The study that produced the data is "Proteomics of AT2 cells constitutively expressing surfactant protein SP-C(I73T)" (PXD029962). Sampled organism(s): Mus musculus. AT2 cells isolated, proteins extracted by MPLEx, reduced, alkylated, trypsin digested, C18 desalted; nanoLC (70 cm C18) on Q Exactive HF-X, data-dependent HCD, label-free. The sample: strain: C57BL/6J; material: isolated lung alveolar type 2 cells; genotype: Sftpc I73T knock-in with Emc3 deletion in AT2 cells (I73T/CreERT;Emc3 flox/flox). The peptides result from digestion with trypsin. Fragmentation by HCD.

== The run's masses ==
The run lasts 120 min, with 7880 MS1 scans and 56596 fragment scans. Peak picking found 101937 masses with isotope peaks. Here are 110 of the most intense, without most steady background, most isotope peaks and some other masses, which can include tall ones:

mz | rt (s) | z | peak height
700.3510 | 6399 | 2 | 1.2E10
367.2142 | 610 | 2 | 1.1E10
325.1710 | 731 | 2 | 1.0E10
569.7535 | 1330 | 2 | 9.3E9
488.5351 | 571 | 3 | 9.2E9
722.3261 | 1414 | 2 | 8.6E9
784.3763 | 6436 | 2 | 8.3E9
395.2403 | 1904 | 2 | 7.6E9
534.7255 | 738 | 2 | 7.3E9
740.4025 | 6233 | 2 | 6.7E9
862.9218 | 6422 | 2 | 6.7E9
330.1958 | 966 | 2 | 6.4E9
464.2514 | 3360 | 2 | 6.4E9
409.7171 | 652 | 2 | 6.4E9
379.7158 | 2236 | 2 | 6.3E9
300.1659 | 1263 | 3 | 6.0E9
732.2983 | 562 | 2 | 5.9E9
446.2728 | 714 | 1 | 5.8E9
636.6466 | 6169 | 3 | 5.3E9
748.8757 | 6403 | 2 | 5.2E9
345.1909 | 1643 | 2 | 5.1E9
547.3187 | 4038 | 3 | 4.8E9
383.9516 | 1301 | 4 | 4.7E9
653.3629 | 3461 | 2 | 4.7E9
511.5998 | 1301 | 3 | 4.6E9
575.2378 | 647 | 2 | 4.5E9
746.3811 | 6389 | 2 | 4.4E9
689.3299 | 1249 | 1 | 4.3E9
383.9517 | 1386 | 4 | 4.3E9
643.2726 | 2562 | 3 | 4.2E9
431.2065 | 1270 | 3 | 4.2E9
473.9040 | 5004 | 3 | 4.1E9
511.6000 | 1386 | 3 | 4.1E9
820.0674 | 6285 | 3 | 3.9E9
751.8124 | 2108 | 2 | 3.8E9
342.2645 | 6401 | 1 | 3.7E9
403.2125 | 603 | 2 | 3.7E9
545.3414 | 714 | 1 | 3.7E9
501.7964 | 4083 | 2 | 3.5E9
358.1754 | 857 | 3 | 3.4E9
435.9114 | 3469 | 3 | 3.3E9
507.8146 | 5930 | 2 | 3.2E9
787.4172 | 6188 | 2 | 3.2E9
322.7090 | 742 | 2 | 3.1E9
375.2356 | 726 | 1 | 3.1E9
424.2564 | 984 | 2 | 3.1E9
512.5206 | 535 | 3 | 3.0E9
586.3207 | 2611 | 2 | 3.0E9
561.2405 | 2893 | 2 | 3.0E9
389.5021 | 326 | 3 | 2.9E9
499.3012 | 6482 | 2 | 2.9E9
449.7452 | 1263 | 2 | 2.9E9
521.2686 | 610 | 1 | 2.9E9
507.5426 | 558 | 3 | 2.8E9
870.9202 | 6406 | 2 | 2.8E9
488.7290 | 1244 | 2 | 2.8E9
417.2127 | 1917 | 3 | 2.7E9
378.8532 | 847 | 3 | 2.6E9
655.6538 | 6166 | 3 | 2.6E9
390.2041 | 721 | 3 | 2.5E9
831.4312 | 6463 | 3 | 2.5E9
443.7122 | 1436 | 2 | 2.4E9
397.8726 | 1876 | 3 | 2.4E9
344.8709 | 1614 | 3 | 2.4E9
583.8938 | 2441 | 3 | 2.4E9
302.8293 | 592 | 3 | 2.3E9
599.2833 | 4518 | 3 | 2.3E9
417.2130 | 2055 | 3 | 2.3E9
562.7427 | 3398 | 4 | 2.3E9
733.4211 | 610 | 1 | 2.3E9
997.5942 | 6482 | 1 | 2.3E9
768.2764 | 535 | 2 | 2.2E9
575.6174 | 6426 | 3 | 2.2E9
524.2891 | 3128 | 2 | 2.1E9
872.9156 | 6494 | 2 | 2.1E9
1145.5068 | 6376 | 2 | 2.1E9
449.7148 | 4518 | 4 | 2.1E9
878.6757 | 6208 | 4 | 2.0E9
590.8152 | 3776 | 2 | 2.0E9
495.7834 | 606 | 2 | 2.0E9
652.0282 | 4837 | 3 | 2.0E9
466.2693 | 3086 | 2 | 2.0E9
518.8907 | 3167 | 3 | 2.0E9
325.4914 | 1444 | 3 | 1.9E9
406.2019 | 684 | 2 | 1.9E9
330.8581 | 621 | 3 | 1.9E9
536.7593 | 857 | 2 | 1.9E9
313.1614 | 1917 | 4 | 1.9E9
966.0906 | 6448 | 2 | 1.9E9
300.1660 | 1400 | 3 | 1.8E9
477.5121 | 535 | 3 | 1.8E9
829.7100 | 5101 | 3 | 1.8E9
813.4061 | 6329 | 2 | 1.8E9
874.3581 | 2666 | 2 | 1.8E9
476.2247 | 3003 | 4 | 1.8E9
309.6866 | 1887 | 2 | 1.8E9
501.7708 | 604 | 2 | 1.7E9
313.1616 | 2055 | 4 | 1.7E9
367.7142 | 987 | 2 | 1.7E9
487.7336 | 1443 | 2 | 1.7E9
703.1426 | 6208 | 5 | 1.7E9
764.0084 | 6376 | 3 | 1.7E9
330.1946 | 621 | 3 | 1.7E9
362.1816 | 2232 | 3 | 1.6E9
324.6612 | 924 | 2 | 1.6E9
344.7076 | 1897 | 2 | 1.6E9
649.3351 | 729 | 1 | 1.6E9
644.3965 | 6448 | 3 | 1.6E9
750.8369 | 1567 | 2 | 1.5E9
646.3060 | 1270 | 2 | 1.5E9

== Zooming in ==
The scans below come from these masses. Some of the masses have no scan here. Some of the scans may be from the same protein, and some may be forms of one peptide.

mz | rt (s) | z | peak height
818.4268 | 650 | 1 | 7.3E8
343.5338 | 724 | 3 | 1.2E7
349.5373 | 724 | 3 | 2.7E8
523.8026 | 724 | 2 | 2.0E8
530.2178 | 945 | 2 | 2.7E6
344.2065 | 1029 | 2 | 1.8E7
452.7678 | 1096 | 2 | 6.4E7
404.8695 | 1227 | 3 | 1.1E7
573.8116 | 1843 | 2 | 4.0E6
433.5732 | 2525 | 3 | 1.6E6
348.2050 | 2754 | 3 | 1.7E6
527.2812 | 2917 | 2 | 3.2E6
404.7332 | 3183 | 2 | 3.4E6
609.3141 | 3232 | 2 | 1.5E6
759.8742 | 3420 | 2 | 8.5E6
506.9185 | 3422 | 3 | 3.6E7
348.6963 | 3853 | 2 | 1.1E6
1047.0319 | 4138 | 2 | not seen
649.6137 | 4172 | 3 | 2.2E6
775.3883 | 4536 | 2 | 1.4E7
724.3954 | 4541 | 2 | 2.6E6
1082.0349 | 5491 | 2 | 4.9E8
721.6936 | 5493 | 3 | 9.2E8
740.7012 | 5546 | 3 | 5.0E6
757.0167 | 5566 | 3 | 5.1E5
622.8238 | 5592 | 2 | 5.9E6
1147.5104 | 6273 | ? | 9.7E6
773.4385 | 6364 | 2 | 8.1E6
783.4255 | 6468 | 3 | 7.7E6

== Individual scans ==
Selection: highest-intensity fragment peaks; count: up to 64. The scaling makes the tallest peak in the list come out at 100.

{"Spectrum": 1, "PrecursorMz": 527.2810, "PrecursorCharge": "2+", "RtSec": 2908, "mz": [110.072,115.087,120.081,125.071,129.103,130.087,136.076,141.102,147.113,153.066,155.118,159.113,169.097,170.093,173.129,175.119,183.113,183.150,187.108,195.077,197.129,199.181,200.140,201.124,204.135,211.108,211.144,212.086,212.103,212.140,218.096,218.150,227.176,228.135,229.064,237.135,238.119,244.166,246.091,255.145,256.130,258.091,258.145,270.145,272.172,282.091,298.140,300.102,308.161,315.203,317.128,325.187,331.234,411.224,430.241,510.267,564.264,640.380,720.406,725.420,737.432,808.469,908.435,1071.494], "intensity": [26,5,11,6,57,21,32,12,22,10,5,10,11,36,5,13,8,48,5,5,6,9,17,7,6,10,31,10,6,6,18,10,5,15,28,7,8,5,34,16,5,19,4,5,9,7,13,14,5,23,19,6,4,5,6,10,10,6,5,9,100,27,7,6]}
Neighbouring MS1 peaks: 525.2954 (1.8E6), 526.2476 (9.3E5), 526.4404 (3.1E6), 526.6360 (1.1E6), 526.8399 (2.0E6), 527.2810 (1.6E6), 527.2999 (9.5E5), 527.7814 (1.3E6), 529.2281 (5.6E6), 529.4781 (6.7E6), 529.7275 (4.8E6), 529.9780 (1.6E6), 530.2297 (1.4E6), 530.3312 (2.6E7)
Peak annotations:
175.119: y(1) +R
272.172: y(2) +P
430.241: y(4) +SA
640.380: y(6) +LP
737.432: y(7) +P
808.469: y(8) +A
246.091: b(2) +NM
317.128: b(3) +A
255.145: y(2)-NH3
510.267: y(5)-NH3
720.406: y(7)-NH3
229.064: b(2)-NH3
300.102: b(3)-NH3
218.096: a(2)
238.119: int. PSA-H2O
256.130: int. PSA
Plausible peptides: {"NMAPLPSAPR": "99%"}
From: Homeobox protein Nkx-2.1 (Nkx2-1, P50220)

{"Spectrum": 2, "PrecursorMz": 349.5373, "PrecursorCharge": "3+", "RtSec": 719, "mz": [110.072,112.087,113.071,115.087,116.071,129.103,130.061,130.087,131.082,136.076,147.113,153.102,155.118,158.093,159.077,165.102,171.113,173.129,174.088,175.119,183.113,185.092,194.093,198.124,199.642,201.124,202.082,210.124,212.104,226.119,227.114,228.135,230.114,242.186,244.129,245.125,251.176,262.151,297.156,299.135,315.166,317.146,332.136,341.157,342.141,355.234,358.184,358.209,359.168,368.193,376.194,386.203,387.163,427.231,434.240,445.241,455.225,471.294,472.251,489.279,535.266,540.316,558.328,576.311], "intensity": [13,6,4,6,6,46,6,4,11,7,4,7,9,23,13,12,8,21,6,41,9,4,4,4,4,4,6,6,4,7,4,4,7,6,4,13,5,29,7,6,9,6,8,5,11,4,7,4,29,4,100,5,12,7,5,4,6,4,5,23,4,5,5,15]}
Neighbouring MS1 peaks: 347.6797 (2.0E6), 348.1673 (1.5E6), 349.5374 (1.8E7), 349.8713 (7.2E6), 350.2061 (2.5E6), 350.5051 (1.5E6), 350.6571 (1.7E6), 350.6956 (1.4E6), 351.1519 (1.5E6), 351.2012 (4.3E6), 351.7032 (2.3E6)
Peak annotations:
175.119: y(1) +R
262.151: y(2) +S
376.194: y(3) +N
489.279: y(4) +L
576.311: y(5) +S
242.186: b(2) +LK
471.294: b(5) +SAA
558.328: b(6) +S
158.093: y(1)-NH3
245.125: y(2)-NH3
358.184: y(3)-H2O
359.168: y(3)-NH3
472.251: y(4)-NH3
540.316: b(6)-H2O
131.082: int. SA-CO
159.077: int. SA
173.129: int. SL-CO
174.088: int. NS-CO
183.113: int. SL-H2O
201.124: int. SL
202.082: int. NS
212.104: int. SAA-H2O
228.135: int. LN
230.114: int. SAA
297.156: int. SLN-H2O
315.166: int. SLN
317.146: int. SAAS
358.209: int. KSAA
386.203: int. ASLN
112.087: Imm-R-NH3
Plausible peptides: {"LKSAASLNSR": "98%"}
From: Serine protease 1 (PRSS1, P00760, Bos taurus), a common contaminant

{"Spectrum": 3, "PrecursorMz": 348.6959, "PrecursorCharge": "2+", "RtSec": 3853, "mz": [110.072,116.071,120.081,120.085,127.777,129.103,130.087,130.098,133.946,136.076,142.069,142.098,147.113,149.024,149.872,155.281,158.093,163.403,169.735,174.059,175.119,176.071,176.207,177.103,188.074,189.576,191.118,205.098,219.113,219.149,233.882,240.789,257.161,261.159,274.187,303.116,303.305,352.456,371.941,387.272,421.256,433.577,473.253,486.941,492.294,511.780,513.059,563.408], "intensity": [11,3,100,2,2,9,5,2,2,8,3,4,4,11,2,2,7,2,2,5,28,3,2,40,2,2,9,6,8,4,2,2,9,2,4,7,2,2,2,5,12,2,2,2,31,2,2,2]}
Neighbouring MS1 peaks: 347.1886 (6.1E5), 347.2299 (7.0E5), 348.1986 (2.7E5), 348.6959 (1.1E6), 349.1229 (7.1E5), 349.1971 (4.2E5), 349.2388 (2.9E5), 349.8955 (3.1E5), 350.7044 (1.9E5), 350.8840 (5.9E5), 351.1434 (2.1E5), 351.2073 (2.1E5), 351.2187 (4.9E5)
Peak annotations: nothing assigned
Plausible peptides: not identified

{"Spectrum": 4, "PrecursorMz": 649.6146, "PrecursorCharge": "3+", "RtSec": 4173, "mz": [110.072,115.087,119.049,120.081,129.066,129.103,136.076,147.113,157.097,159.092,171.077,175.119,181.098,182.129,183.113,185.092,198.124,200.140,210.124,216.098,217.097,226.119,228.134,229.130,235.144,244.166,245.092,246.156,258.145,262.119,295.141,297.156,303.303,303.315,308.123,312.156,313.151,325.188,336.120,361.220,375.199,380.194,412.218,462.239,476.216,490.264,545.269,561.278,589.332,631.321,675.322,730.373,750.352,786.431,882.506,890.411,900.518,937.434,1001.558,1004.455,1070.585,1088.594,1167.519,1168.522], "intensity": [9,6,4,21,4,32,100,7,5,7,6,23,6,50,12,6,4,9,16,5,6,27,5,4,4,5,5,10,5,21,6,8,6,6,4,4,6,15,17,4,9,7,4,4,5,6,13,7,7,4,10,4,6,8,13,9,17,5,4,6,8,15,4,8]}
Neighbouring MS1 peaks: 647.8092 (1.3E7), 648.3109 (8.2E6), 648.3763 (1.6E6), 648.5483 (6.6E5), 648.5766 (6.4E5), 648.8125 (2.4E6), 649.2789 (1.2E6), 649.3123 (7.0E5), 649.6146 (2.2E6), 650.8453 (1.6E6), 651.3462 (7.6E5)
Peak annotations:
175.119: y(1) +R
246.156: y(2) +A
375.199: y(3) +E
561.278: y(4) +W
675.322: y(5) +N
890.411: y(7) +SQ
1004.455: y(8) +N
1167.519: y(9) +Y
336.120: b(3) +DGY
229.130: y(2)-NH3
308.123: a(3)
295.141: int. PSQ-H2O
313.151: int. PSQ
476.216: int. PSQY
136.076: Imm-Y
159.092: Imm-W
1168.522: y(9) M+1
Plausible peptides: {"DGYMPSQYNSQNWEAR via the M+1 peak": "99%"}
From: Glutathione synthetase (Gss, P51855)

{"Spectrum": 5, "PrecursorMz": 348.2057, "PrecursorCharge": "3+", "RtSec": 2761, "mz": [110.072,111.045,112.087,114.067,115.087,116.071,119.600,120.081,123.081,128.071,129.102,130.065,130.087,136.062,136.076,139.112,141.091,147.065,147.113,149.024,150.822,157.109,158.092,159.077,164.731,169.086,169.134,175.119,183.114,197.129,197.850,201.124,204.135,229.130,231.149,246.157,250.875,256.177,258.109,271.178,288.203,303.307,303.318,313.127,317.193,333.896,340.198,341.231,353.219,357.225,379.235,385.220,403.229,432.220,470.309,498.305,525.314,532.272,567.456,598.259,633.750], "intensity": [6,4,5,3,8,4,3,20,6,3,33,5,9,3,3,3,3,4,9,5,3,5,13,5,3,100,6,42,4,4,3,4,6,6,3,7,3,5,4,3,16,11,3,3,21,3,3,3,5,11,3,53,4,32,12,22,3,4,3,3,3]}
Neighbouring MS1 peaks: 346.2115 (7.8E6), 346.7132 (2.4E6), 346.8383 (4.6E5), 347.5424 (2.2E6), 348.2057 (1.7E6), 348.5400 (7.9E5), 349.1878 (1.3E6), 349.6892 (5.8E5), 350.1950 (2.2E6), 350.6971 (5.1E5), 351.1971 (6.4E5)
Peak annotations:
175.119: y(1) +R
246.157: y(2) +A
317.193: y(3) +A
432.220: y(4) +D
256.177: b(2) +RV
385.220: b(3) +E
498.305: b(4) +L
157.109: y(1)-H2O
158.092: y(1)-NH3
229.130: y(2)-NH3
357.225: a(3)
470.309: a(4)
258.109: int. DAA
112.087: Imm-R-NH3
Plausible peptides: {"RVELLDAAR": "99%"}
From: N-acylglucosamine 2-epimerase (Renbp, P82343)

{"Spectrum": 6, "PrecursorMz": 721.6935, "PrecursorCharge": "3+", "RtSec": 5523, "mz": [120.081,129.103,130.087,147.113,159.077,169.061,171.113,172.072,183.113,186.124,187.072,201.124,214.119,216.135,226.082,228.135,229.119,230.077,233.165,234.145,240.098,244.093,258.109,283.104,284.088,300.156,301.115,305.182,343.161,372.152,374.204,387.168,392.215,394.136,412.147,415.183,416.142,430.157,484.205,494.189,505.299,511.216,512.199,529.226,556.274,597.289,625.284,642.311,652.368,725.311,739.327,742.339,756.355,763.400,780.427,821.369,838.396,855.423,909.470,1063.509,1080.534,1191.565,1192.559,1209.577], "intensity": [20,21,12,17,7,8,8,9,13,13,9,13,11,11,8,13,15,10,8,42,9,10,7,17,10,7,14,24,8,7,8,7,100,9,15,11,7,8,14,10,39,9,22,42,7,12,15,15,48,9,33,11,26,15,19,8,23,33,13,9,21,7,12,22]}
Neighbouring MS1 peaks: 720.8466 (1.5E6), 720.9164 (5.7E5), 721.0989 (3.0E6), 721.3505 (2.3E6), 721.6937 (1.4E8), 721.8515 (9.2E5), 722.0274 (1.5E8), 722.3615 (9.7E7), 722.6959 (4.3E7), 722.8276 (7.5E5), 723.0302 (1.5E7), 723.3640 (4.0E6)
Peak annotations:
147.113: y(1) +K
234.145: y(2) +S
305.182: y(3) +A
392.215: y(4) +S
505.299: y(5) +I
652.368: y(6) +F
780.427: y(7) +Q
909.470: y(8) +E
1080.534: y(10) +GN
1209.577: y(11) +E
171.113: b(2) +LG
300.156: b(3) +E
415.183: b(4) +D
529.226: b(5) +N
642.311: b(6) +I
756.355: b(7) +N
855.423: b(8) +V
129.103: y(1)-H2O
130.087: y(1)-NH3
216.135: y(2)-H2O
374.204: y(4)-H2O
763.400: y(7)-NH3
1063.509: y(10)-NH3
1191.565: y(11)-H2O
1192.559: y(11)-NH3
511.216: b(5)-H2O
512.199: b(5)-NH3
625.284: b(6)-NH3
739.327: b(7)-NH3
838.396: b(8)-NH3
159.077: int. SA
169.061: int. GE-H2O
172.072: int. GN
183.113: int. IS-H2O
186.124: int. NV-CO
187.072: int. GE
201.124: int. IS
214.119: int. NV
226.082: int. NE-H2O
228.135: int. NI
229.119: int. VE
230.077: int. DN
240.098: int. EQ-H2O
244.093: int. NE
258.109: int. EQ
283.104: int. EGN-H2O
301.115: int. EGN
343.161: int. DNI
372.152: int. NEQ
416.142: int. GEDN
430.157: int. EGNE
120.081: Imm-F
Plausible peptides: {"LGEDNINVVEGNEQFISASK": "99%"}
From: Serine protease 1 (PRSS1, P00760, Bos taurus), a common contaminant

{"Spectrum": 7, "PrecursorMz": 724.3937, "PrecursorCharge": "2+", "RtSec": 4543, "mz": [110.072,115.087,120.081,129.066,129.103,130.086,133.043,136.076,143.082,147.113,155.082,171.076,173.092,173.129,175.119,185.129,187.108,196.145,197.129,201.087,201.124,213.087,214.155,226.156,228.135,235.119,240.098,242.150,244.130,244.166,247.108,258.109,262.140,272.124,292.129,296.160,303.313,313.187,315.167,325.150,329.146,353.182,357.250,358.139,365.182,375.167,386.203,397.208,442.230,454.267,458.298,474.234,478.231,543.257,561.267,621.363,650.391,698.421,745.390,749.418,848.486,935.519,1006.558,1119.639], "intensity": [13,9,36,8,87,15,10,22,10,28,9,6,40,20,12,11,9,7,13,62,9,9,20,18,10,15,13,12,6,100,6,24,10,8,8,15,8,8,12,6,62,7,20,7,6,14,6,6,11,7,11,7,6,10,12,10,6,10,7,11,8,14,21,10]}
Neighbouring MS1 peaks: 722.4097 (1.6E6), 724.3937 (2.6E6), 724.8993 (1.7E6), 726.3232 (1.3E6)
Peak annotations:
147.113: y(1) +K
244.166: y(2) +P
357.250: y(3) +L
458.298: y(4) +T
621.363: y(5) +Y
749.418: y(6) +Q
848.486: y(7) +V
935.519: y(8) +S
1006.558: y(9) +A
1119.639: y(10) +L
201.087: b(2) +AE
329.146: b(3) +Q
442.230: b(4) +L
129.103: y(1)-H2O
130.086: y(1)-NH3
226.156: y(2)-H2O
173.092: a(2)
185.129: int. LA
187.108: int. SV
214.155: int. QL-CO
228.135: int. VQ
240.098: int. EQ-H2O
242.150: int. QL
258.109: int. EQ
292.129: int. QY
313.187: int. QLA
315.167: int. SVQ
386.203: int. ASVQ
478.231: int. SVQY
136.076: Imm-Y
Plausible peptides: {"AEQLASVQYTLPK": "99%"}
From: Tight junction protein 1 (Tjp1, P39447)

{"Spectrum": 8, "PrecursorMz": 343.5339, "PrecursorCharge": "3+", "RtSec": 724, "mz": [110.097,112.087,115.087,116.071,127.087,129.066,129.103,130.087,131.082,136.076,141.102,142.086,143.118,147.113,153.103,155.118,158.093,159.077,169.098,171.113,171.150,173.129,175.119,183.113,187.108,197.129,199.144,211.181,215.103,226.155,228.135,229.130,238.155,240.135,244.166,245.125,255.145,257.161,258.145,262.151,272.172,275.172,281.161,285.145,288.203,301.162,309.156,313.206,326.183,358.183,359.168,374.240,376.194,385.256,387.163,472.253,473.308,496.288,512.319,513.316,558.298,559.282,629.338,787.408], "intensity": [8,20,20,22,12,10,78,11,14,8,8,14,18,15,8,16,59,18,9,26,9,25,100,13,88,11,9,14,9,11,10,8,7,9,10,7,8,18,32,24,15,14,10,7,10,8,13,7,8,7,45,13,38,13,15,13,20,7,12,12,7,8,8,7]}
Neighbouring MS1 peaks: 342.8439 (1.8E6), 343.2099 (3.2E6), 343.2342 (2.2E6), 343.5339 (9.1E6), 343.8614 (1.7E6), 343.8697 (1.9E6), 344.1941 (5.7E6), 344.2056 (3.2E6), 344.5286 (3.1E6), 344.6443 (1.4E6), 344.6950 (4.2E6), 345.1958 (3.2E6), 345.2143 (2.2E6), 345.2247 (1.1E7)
Against scan 2, this peptide measures about 18.01 Da lighter. The peaks in common include scan 2's y(1), y(2) and y(3). Shifted by that mass: scan 2's y(5) to 558.298.
Peak annotations:
175.119: y(1) +R
262.151: y(2) +S
376.194: y(3) +N
558.298: y(5) +S(-18.01)L
629.338: y(6) +A
787.408: y(8) +SA
158.093: y(1)-NH3
245.125: y(2)-NH3
358.183: y(3)-H2O
359.168: y(3)-NH3
472.253: y(4)-NH3
112.087: Imm-R-NH3
Plausible peptides: {"LKSAAS(-18.01)LNSR": "70%", "LKS(-18.01)AASLNSR": "20%"}
These differ only in where the modification sits.
From: Serine protease 1 (PRSS1, P00760, Bos taurus), a common contaminant

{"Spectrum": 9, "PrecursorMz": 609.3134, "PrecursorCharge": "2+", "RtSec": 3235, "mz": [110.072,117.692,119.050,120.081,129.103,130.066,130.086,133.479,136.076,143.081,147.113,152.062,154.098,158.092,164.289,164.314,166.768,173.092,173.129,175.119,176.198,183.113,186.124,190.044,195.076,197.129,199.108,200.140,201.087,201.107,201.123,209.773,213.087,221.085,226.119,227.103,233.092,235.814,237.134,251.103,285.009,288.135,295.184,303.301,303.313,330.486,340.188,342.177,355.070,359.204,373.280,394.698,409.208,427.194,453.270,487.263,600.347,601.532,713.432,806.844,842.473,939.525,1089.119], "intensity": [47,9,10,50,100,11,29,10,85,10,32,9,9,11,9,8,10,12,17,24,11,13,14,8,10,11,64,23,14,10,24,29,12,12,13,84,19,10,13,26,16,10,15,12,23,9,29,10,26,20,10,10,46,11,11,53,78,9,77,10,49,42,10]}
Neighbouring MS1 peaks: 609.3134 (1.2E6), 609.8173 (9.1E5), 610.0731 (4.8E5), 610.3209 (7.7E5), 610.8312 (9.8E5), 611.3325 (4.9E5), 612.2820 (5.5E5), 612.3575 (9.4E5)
Peak annotations:
175.119: y(1) +R
359.204: y(3) +SP
487.263: y(4) +Q
600.347: y(5) +I
713.432: y(6) +I
842.473: y(7) +E
939.525: y(8) +P
158.092: y(1)-NH3
342.177: y(3)-NH3
251.103: a(2)
340.188: int. PEI
453.270: int. PEII
136.076: Imm-Y
Plausible peptides: {"YDPEIIQSPR": "99%"}
From: Copper-transporting ATPase 2 (Atp7b, Q64446)

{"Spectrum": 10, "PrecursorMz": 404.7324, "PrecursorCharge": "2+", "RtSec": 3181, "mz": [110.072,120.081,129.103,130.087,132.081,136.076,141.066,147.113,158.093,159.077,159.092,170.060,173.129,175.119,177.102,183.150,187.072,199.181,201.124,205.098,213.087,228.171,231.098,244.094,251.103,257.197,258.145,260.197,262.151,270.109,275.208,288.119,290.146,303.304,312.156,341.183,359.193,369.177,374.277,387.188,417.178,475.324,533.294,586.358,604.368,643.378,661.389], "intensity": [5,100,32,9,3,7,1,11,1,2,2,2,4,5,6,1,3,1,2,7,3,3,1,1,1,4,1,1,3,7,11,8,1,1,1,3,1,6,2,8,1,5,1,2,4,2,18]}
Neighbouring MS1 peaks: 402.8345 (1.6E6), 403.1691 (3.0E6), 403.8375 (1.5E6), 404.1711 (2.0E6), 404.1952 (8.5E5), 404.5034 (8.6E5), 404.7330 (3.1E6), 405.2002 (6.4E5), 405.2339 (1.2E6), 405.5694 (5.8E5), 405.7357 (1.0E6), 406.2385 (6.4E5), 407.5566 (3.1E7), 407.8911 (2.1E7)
Peak annotations:
147.113: y(1) +K
275.208: y(2) +K
374.277: y(3) +V
475.324: y(4) +T
604.368: y(5) +E
661.389: y(6) +G
205.098: b(2) +FG
129.103: y(1)-H2O
130.087: y(1)-NH3
257.197: y(2)-H2O
586.358: y(5)-H2O
643.378: y(6)-H2O
417.178: b(4)-H2O
177.102: a(2)
159.077: int. GE-CO
173.129: int. TV-CO
187.072: int. GE
201.124: int. TV
213.087: int. ET-H2O
228.171: int. VK
231.098: int. ET
270.109: int. GET-H2O
288.119: int. GET
387.188: int. GETV
120.081: Imm-F
Plausible peptides: {"FGETVKK": "99%"}
From: Glutathione S-transferase kappa 1 (Gstk1, Q9DCM2)

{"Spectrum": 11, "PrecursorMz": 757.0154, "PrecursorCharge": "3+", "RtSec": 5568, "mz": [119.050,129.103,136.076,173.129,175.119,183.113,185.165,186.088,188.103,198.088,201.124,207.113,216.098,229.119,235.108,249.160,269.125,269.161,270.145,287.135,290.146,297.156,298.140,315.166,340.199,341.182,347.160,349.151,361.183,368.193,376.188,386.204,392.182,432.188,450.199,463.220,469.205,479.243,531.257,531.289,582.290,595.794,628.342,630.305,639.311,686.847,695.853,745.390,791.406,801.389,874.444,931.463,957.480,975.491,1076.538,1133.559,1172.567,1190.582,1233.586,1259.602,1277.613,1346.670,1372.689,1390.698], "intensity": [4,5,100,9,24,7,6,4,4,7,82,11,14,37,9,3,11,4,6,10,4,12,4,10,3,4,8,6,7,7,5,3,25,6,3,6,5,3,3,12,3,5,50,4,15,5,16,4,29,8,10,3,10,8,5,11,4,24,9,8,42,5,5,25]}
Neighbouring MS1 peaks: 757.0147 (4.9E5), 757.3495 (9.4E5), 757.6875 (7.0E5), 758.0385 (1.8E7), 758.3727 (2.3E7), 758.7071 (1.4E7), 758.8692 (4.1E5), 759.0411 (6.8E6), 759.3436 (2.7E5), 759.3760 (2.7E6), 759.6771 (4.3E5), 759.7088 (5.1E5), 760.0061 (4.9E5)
Peak annotations: nothing assigned
Plausible peptides: no peptide assigned

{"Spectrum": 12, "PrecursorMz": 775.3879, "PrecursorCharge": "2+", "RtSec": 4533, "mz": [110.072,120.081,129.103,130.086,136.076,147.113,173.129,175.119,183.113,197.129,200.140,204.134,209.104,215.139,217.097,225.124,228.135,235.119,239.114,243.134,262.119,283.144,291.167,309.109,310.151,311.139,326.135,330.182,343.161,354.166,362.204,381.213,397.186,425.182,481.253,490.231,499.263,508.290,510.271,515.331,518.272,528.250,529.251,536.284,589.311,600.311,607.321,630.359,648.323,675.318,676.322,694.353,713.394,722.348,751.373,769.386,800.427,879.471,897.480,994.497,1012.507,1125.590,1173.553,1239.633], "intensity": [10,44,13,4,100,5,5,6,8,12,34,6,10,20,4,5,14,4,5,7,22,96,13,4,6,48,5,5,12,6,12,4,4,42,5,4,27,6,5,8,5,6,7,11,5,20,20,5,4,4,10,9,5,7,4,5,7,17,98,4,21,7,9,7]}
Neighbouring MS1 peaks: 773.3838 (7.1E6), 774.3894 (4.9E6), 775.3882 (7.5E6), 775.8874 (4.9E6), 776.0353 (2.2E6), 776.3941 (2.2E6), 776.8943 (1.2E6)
Peak annotations:
147.113: y(1) +K
204.134: y(2) +G
291.167: y(3) +S
362.204: y(4) +A
499.263: y(5) +H
600.311: y(6) +T
713.394: y(7) +L
800.427: y(8) +S
897.480: y(9) +P
1012.507: y(10) +D
1125.590: y(11) +I
1239.633: y(12) +N
311.139: b(2) +YF
425.182: b(3) +N
129.103: y(1)-H2O
130.086: y(1)-NH3
481.253: y(5)-H2O
879.471: y(9)-H2O
994.497: y(10)-H2O
283.144: a(2)
397.186: a(3)
197.129: int. LT-H2O
200.140: int. NI-CO
209.104: int. HA
215.139: int. LT
228.135: int. NI
239.114: int. TH
262.119: int. FN
310.151: int. THA
343.161: int. NID
490.231: int. FNID
536.284: int. PSLTH
607.321: int. PSLTHA
110.072: Imm-H
120.081: Imm-F
136.076: Imm-Y
Plausible peptides: {"YFNIDPSLTHASGK": "99%"}
From: Lysosome-associated membrane glycoprotein 3 (Lamp3, Q7TST5)

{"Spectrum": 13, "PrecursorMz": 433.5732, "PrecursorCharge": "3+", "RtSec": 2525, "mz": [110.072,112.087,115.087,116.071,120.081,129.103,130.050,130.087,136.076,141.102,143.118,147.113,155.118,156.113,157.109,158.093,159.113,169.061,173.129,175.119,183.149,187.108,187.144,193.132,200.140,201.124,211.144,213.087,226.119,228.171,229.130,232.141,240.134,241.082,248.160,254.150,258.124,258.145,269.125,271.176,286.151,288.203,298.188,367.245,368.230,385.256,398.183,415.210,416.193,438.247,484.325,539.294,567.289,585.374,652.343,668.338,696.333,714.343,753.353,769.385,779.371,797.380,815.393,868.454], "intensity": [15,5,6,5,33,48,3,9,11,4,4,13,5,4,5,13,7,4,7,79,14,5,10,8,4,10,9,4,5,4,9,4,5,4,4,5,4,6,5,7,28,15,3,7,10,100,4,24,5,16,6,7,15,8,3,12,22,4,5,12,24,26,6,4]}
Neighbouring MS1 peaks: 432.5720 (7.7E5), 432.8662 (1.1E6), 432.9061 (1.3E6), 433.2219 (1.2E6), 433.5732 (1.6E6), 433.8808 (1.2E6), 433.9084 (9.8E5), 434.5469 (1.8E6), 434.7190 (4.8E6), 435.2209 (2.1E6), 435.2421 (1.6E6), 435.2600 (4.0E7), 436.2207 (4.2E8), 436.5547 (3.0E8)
Peak annotations:
175.119: y(1) +R
288.203: y(2) +L
385.256: y(3) +P
193.132: y(3)++
484.325: y(4) +V
585.374: y(5) +T
714.343: b(6)
815.393: b(7) +T
157.109: y(1)-H2O
158.093: y(1)-NH3
271.176: y(2)-NH3
367.245: y(3)-H2O
368.230: y(3)-NH3
169.061: b(2)-H2O
438.247: b(4)-H2O
567.289: b(5)-H2O
696.333: b(6)-H2O
797.380: b(7)-H2O
173.129: int. TV-CO
183.149: int. PL-CO
201.124: int. TV
211.144: int. PL
286.151: int. RE
112.087: Imm-R-NH3
Plausible peptides: {"EGIREETVPLR": "99%"}
From: Proteasome subunit beta type-1 (Psmb1, O09061)

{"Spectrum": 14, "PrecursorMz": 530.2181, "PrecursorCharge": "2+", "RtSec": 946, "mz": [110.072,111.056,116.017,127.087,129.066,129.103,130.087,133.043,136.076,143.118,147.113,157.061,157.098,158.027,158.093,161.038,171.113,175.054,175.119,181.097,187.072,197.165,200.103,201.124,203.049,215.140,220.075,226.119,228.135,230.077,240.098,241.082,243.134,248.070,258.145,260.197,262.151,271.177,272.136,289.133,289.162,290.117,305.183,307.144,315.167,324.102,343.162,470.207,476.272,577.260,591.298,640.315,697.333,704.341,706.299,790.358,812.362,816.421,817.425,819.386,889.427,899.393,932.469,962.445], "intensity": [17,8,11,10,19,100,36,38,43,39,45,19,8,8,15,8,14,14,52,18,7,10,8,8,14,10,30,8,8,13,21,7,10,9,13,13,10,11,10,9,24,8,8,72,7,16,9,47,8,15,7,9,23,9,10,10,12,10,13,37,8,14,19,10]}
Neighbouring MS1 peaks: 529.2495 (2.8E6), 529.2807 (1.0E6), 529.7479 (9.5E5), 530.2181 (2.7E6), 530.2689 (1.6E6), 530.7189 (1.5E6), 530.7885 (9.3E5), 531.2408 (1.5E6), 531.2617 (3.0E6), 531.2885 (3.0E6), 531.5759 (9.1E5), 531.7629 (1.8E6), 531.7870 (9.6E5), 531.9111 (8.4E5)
Peak annotations:
147.113: y(1) +K
307.144: y(2) +C(+57.02)
470.207: y(3) +Y
640.315: y(5) +GI
697.333: y(6) +G
812.362: y(7) +D
899.393: y(8) +S
248.070: b(2) +C(+57.02)S
129.103: y(1)-H2O
130.087: y(1)-NH3
289.133: y(2)-H2O
290.117: y(2)-NH3
133.043: a(1)
220.075: a(2)
228.135: int. GGI
230.077: int. DGG
343.162: int. DGGI
136.076: Imm-Y
Plausible peptides: {"C(+57.02)SDGGIYC(+57.02)K": "99%"}
From: 1,4-alpha-glucan-branching enzyme (Gbe1, Q9D6Y9)

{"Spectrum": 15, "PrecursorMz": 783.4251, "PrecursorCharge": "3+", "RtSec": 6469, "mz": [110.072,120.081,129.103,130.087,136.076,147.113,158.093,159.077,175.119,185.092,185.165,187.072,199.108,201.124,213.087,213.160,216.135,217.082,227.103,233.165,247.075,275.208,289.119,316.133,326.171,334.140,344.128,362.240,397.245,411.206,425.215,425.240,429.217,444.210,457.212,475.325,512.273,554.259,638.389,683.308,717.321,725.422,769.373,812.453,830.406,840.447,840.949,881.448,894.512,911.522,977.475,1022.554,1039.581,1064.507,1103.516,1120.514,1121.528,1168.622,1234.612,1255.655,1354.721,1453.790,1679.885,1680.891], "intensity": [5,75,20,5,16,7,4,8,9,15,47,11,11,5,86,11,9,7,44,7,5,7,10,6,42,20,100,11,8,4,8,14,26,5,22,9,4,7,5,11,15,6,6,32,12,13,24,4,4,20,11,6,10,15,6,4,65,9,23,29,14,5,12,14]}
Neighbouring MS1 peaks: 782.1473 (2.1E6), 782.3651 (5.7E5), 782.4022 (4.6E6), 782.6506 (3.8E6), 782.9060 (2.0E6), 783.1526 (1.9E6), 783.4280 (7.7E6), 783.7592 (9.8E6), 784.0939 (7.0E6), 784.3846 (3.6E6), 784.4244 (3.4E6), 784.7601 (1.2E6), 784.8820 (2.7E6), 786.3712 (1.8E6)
Peak annotations:
147.113: y(1) +K
275.208: y(2) +K
362.240: y(3) +S
475.325: y(4) +L
638.389: y(5) +Y
725.422: y(6) +S
812.453: y(7) +S
911.522: y(8) +V
1039.581: y(9) +Q
1168.622: y(10) +E
1255.655: y(11) +S
1354.721: y(12) +V
1453.790: y(13) +V
1679.885: y(15) +PE
840.447: y(15)++
213.160: b(2) +LV
425.240: b(4) +PD
129.103: y(1)-H2O
130.087: y(1)-NH3
1022.554: y(9)-NH3
185.165: a(2)
397.245: a(4)
326.171: int. PEV
344.128: int. PDM
444.210: int. VSEQ
457.212: int. PDMI
512.273: int. PEVVS
683.308: int. PDMIPE
136.076: Imm-Y
840.949: y(15)++ M+1
1680.891: y(15) M+1
Plausible peptides: {"LVPDMIPEVVSEQVSSYLSKK": "99%"}
From: Cytosolic non-specific dipeptidase (Cndp2, Q9D1A2)
Looks chimeric with: DAFLGSFLYEYSR, 2+, precursor 784.38. Ions: y(1) 175.119, b(2) 187.072, b(3) 334.140, y(3) 425.215, y(4) 554.259, y(5) 717.321, y(6) 830.406, y(7) 977.475, y(8) 1064.507, y(9) 1121.528, y(10) 1234.612

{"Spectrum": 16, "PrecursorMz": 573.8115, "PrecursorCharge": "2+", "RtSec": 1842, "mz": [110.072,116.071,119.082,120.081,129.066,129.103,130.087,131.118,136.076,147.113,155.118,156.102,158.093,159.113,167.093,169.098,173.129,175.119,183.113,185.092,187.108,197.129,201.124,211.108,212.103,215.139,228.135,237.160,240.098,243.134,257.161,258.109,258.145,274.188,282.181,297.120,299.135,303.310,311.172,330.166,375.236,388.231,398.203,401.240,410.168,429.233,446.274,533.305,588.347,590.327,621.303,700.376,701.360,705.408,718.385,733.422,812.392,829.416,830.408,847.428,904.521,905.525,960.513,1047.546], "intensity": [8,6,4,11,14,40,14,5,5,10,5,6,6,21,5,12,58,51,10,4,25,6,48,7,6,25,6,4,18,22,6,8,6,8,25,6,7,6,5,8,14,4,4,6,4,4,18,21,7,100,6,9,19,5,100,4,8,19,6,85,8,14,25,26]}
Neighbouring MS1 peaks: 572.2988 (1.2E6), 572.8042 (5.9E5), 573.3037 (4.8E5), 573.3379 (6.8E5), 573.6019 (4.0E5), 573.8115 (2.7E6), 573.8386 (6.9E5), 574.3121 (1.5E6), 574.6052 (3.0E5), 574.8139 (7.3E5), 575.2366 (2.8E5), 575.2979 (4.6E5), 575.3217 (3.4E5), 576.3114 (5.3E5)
Peak annotations:
175.119: y(1) +R
274.188: y(2) +V
375.236: y(3) +T
446.274: y(4) +A
533.305: y(5) +S
590.327: y(6) +G
718.385: y(7) +Q
847.428: y(8) +E
960.513: y(9) +L
1047.546: y(10) +S
187.108: b(2) +VS
429.233: b(4) +LE
158.093: y(1)-NH3
257.161: y(2)-NH3
700.376: y(7)-H2O
829.416: y(8)-H2O
830.408: y(8)-NH3
169.098: b(2)-H2O
282.181: b(3)-H2O
159.113: a(2)
401.240: a(4)
173.129: int. SL-CO
183.113: int. SL-H2O
201.124: int. SL
215.139: int. LE-CO
240.098: int. EQ-H2O
243.134: int. LE
258.109: int. EQ
330.166: int. SLE
Plausible peptides: {"VSLEQGSATVR": "99%"}
From: Copper-transporting ATPase 2 (Atp7b, Q64446)

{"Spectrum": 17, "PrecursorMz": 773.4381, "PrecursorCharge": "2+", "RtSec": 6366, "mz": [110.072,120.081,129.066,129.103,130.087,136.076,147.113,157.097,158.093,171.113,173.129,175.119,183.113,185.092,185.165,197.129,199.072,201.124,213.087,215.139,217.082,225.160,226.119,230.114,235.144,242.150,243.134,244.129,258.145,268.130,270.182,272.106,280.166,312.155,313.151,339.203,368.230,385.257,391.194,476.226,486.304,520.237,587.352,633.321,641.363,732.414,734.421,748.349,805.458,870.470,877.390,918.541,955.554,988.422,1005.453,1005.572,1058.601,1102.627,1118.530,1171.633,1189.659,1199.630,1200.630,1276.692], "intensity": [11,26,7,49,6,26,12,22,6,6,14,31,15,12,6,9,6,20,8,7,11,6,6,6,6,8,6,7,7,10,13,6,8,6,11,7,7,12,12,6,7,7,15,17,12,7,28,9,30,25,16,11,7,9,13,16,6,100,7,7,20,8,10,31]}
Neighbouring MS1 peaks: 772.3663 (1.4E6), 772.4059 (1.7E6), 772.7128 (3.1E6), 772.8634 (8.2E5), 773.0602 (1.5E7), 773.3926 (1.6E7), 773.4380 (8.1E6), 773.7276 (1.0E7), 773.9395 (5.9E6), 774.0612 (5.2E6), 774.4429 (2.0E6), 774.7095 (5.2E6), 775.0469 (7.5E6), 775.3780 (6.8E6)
Peak annotations:
175.119: y(1) +R
385.257: y(3) +PI
486.304: y(4) +T
587.352: y(5) +T
734.421: y(6) +F
805.458: y(7) +A
918.541: y(8) +L
1005.572: y(9) +S
1102.627: y(10) +P
1189.659: y(11) +S
1276.692: y(12) +S
157.097: b(2) +GV
270.182: b(3) +L
158.093: y(1)-NH3
368.230: y(3)-NH3
339.203: b(4)-H2O
129.103: a(2)
173.129: int. LS-CO
183.113: int. LS-H2O
185.092: int. SP
201.124: int. LS
120.081: Imm-F
Plausible peptides: {"GVLSSPSLAFTTPIR": "99%"}
From: Nucleoporin NUP35 (Nup35, Q8R4R6)

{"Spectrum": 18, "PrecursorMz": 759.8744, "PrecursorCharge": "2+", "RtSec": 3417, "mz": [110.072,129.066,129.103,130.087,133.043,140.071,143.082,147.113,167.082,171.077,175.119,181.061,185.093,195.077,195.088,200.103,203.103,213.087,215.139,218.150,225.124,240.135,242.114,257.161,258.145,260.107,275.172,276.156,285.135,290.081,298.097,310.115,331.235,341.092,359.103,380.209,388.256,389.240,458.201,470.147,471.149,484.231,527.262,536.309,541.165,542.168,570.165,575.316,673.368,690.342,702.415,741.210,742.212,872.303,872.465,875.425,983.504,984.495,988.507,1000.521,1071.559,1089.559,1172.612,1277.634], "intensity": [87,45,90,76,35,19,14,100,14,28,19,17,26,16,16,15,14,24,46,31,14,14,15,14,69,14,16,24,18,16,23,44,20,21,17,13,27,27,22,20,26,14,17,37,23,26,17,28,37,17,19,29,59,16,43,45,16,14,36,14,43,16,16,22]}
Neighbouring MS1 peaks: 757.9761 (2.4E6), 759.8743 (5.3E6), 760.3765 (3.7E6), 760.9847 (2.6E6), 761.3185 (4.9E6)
Peak annotations:
147.113: y(1) +K
276.156: y(2) +E
389.240: y(3) +L
536.309: y(4) +F
673.368: y(5) +H
872.465: y(7) +AQ
1000.521: y(8) +Q
1071.559: y(9) +A
1172.612: y(10) +T
129.066: b(2) +AG
260.107: b(3) +M
129.103: y(1)-H2O
130.087: y(1)-NH3
258.145: y(2)-H2O
983.504: y(8)-NH3
484.231: int. AQHF
527.262: int. HFLE
110.072: Imm-H
Plausible peptides: {"AGMSTAQAQHFLEK": "99%"}
From: Glutathione S-transferase kappa 1 (Gstk1, Q9DCM2)

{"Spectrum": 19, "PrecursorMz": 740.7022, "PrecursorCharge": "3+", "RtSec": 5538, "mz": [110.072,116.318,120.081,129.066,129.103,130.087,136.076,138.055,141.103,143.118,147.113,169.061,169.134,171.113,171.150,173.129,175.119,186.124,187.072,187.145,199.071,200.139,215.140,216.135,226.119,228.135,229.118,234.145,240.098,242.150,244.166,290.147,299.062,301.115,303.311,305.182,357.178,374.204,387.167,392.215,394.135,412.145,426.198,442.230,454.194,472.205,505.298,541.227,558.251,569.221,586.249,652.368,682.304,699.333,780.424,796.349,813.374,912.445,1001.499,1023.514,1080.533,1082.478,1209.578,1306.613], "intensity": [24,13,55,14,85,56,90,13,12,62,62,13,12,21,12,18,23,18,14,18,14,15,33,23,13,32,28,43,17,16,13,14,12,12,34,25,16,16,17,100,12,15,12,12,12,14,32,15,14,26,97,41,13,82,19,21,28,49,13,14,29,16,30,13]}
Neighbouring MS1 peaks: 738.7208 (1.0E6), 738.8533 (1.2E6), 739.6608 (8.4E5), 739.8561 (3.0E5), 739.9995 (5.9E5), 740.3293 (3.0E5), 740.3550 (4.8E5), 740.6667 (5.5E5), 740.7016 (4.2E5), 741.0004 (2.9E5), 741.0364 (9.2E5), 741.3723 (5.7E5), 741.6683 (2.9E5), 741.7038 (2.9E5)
Relative to scan 6, the neutral mass is about 57.03 Da heavier. Recurring here: scan 6's y(2), y(3), y(4), y(5), y(6), y(7), y(10) and y(11). Moved by the same mass: that scan's b(2) to 228.135, b(3) to 357.178, b(4) to 472.205, b(5) to 586.249, b(6) to 699.333.
Peak annotations:
147.113: y(1) +K
234.145: y(2) +S
305.182: y(3) +A
392.215: y(4) +S
505.298: y(5) +I
652.368: y(6) +F
780.424: y(7) +Q
1023.514: y(9) +NE
1080.533: y(10) +G
1209.578: y(11) +E
171.113: b(1) +(+57.02)-L
228.135: b(2) +G
357.178: b(3) +E
472.205: b(4) +D
586.249: b(5) +N
699.333: b(6) +I
813.374: b(7) +N
912.445: b(8) +V
129.103: y(1)-H2O
130.087: y(1)-NH3
216.135: y(2)-H2O
374.204: y(4)-H2O
454.194: b(4)-H2O
569.221: b(5)-NH3
682.304: b(6)-NH3
796.349: b(7)-NH3
143.118: a(1)
200.139: a(2)
558.251: a(5)
169.061: int. GE-H2O
187.072: int. GE
229.118: int. VE
301.115: int. EGN
442.230: int. NVVE
120.081: Imm-F
Plausible peptides: {"(+57.02)-LGEDNINVVEGNEQFISASK": "80%", "LGE(+57.02)DNINVVEGNEQFISASK": "5%"}
These differ only in where the modification sits.
From: Serine protease 1 (PRSS1, P00760, Bos taurus), a common contaminant

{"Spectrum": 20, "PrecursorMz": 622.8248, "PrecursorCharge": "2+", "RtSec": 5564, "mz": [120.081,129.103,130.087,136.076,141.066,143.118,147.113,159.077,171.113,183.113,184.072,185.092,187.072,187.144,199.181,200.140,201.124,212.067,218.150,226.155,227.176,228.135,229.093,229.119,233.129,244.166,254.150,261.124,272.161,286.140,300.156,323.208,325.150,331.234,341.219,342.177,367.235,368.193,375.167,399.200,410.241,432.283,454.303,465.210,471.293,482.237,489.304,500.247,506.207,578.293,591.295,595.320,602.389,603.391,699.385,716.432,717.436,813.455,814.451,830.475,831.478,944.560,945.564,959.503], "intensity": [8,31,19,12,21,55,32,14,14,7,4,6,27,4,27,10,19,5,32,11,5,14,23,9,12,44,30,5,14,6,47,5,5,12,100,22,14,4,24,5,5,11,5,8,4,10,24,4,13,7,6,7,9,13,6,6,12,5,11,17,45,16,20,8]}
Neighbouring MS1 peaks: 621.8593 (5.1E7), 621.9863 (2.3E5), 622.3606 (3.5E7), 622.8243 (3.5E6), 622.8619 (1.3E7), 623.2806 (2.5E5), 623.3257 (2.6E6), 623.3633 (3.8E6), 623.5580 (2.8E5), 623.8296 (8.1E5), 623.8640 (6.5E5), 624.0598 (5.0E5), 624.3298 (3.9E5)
Peak annotations:
147.113: y(1) +K
244.166: y(2) +P
341.219: y(3) +P
454.303: y(4) +L
699.385: y(6) +NM
959.503: y(8) +PY
171.113: b(2) +GL
286.140: b(3) +D
129.103: y(1)-H2O
130.087: y(1)-NH3
226.155: y(2)-H2O
323.208: y(3)-H2O
143.118: a(2)
375.167: int. PYN
506.207: int. PYNM
136.076: Imm-Y
Plausible peptides: {"GLDPYNMLPPK": "99%"}
From: Cytochrome c oxidase subunit 5B, mitochondrial (Cox5b, P19536)
Looks chimeric with: ADLINNLGTIAK, 2+, precursor 621.86. Ions: b(2) 187.072, y(2) 218.150, b(3) 300.156, y(3) 331.234, y(4) 432.283, y(5) 489.304, y(6) 602.389, y(7) 716.432, y(8) 830.475

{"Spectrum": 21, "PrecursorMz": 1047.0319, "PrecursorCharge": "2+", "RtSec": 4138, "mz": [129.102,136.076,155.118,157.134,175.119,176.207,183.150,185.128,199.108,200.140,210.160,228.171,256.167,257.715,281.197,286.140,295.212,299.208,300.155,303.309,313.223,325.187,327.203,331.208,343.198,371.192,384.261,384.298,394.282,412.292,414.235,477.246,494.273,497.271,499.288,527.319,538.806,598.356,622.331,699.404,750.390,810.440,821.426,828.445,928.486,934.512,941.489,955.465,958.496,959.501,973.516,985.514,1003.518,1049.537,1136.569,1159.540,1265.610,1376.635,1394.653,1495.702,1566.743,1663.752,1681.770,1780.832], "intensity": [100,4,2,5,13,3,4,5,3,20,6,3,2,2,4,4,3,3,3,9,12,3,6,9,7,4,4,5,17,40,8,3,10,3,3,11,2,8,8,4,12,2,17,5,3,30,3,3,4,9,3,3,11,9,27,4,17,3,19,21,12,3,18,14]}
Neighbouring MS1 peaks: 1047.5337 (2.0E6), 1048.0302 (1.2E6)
Peak annotations:
175.119: y(1) +R
331.208: y(3) +GV
494.273: y(4) +Y
622.331: y(5) +Q
750.390: y(6) +Q
821.426: y(7) +A
934.512: y(8) +L
1049.537: y(9) +D
1136.569: y(10) +S
1265.610: y(11) +E
1394.653: y(12) +E
1495.702: y(13) +T
1566.743: y(14) +A
1681.770: y(15) +D
1780.832: y(16) +V
185.128: b(2) +LA
313.223: b(3) +K
412.292: b(4) +V
527.319: b(5) +D
598.356: b(6) +A
699.404: b(7) +T
828.445: b(8) +E
1159.540: b(11) +ESD
477.246: y(4)-NH3
1376.635: y(12)-H2O
1663.752: y(15)-H2O
295.212: b(3)-H2O
394.282: b(4)-H2O
810.440: b(8)-H2O
157.134: a(2)
384.298: a(4)
200.140: int. AK
228.171: int. KV
286.140: int. VDA
299.208: int. AKV
300.155: int. DLA
343.198: int. KVD
414.235: int. AKVD
136.076: Imm-Y
Plausible peptides: {"LAKVDATEESDLAQQYGVR": "99%"}
From: Protein disulfide-isomerase (P4hb, P09103)

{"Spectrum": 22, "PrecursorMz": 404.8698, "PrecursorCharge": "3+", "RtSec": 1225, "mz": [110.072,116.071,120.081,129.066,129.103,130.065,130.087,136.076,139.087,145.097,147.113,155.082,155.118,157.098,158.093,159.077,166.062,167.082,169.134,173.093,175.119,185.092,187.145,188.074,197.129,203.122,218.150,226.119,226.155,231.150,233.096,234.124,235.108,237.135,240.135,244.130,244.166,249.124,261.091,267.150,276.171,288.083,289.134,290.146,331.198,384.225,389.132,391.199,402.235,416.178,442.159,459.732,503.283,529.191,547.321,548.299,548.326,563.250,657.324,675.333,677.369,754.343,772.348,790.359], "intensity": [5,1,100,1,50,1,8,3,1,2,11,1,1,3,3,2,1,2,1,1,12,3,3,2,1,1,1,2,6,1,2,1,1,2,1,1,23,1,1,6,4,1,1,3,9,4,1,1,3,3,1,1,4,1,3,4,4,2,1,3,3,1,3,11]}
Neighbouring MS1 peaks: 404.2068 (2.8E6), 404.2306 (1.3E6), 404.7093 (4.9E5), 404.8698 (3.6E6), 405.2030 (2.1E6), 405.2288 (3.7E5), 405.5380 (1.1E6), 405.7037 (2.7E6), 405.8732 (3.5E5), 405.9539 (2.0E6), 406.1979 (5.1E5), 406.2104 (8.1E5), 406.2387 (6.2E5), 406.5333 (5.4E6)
Peak annotations:
147.113: y(1) +K
244.166: y(2) +P
331.198: y(3) +S
402.235: y(4) +A
503.283: y(5) +T
675.333: y(7) +GD
790.359: y(8) +N(+0.98)
459.732: y(9)++ +K
129.103: y(1)-H2O
130.087: y(1)-NH3
226.155: y(2)-H2O
157.098: y(3)-H2O++
384.225: y(4)-H2O
657.324: y(7)-H2O
772.348: y(8)-H2O
267.150: a(2)
145.097: int. TA-CO
155.082: int. TA-H2O
159.077: int. AS
167.082: int. SP-H2O
173.093: int. TA
185.092: int. SP
244.130: int. KN(+0.98)
276.171: int. FK
288.083: int. N(+0.98)GD
389.132: int. N(+0.98)GDT
391.199: int. FKN(+0.98)
416.178: int. KN(+0.98)GD
120.081: Imm-F
Plausible peptides: {"FFKN(+0.98)GDTASPK": "99%"}
From: Protein disulfide-isomerase (P4hb, P09103)

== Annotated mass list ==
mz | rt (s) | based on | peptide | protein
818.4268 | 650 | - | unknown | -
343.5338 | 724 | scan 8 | LKSAAS(-18.01)LNSR (site uncertain) | PRSS1 of Bos taurus, a contaminant
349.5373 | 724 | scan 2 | LKSAASLNSR | PRSS1 of Bos taurus, a contaminant
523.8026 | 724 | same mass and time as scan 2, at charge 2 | LKSAASLNSR | PRSS1 of Bos taurus, a contaminant
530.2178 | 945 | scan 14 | C(+57.02)SDGGIYC(+57.02)K | Gbe1
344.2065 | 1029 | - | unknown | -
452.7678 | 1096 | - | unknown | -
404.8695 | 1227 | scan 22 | FFKN(+0.98)GDTASPK | P4hb
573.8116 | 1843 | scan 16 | VSLEQGSATVR | Atp7b
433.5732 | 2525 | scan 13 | EGIREETVPLR | Psmb1
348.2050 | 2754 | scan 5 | RVELLDAAR | Renbp
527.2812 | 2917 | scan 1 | NMAPLPSAPR | Nkx2-1
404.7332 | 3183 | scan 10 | FGETVKK | Gstk1
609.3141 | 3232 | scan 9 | YDPEIIQSPR | Atp7b
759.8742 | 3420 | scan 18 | AGMSTAQAQHFLEK | Gstk1
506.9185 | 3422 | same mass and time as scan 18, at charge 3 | AGMSTAQAQHFLEK | Gstk1
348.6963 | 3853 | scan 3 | unknown | -
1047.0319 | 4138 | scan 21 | LAKVDATEESDLAQQYGVR | P4hb
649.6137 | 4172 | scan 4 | DGYMPSQYNSQNWEAR via the M+1 peak | Gss
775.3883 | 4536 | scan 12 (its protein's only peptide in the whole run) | YFNIDPSLTHASGK | Lamp3 (rests on one peptide)
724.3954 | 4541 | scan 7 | AEQLASVQYTLPK | Tjp1
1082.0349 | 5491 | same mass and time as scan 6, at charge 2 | LGEDNINVVEGNEQFISASK | PRSS1 of Bos taurus, a contaminant
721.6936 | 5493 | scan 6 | LGEDNINVVEGNEQFISASK | PRSS1 of Bos taurus, a contaminant
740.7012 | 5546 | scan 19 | (+57.02)-LGEDNINVVEGNEQFISASK (site uncertain) | PRSS1 of Bos taurus, a contaminant
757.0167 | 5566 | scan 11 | unknown | -
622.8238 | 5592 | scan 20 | GLDPYNMLPPK | Cox5b
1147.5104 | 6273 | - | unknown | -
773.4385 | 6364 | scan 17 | GVLSSPSLAFTTPIR | Nup35
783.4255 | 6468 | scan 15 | LVPDMIPEVVSEQVSSYLSKK | Cndp2

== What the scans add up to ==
- Scans 2, 6, 8 and 19: 2 peptides of Serine protease 1 (PRSS1, P00760, Bos taurus), a common contaminant. These scans cover residues 73-92 and 113-122 of its 246 residues.
- Scans 9 and 16: 2 peptides of Copper-transporting ATPase 2 (Atp7b, Q64446). These scans cover residues 101-111 and 534-543 of its 1462 residues.
- Scans 10 and 18: 2 peptides of Glutathione S-transferase kappa 1 (Gstk1, Q9DCM2). These scans cover residues 88-94 and 145-158 of its 226 residues.
- Scans 21 and 22: 2 peptides of Protein disulfide-isomerase (P4hb, P09103). These scans cover residues 81-99 and 106-116 of its 509 residues.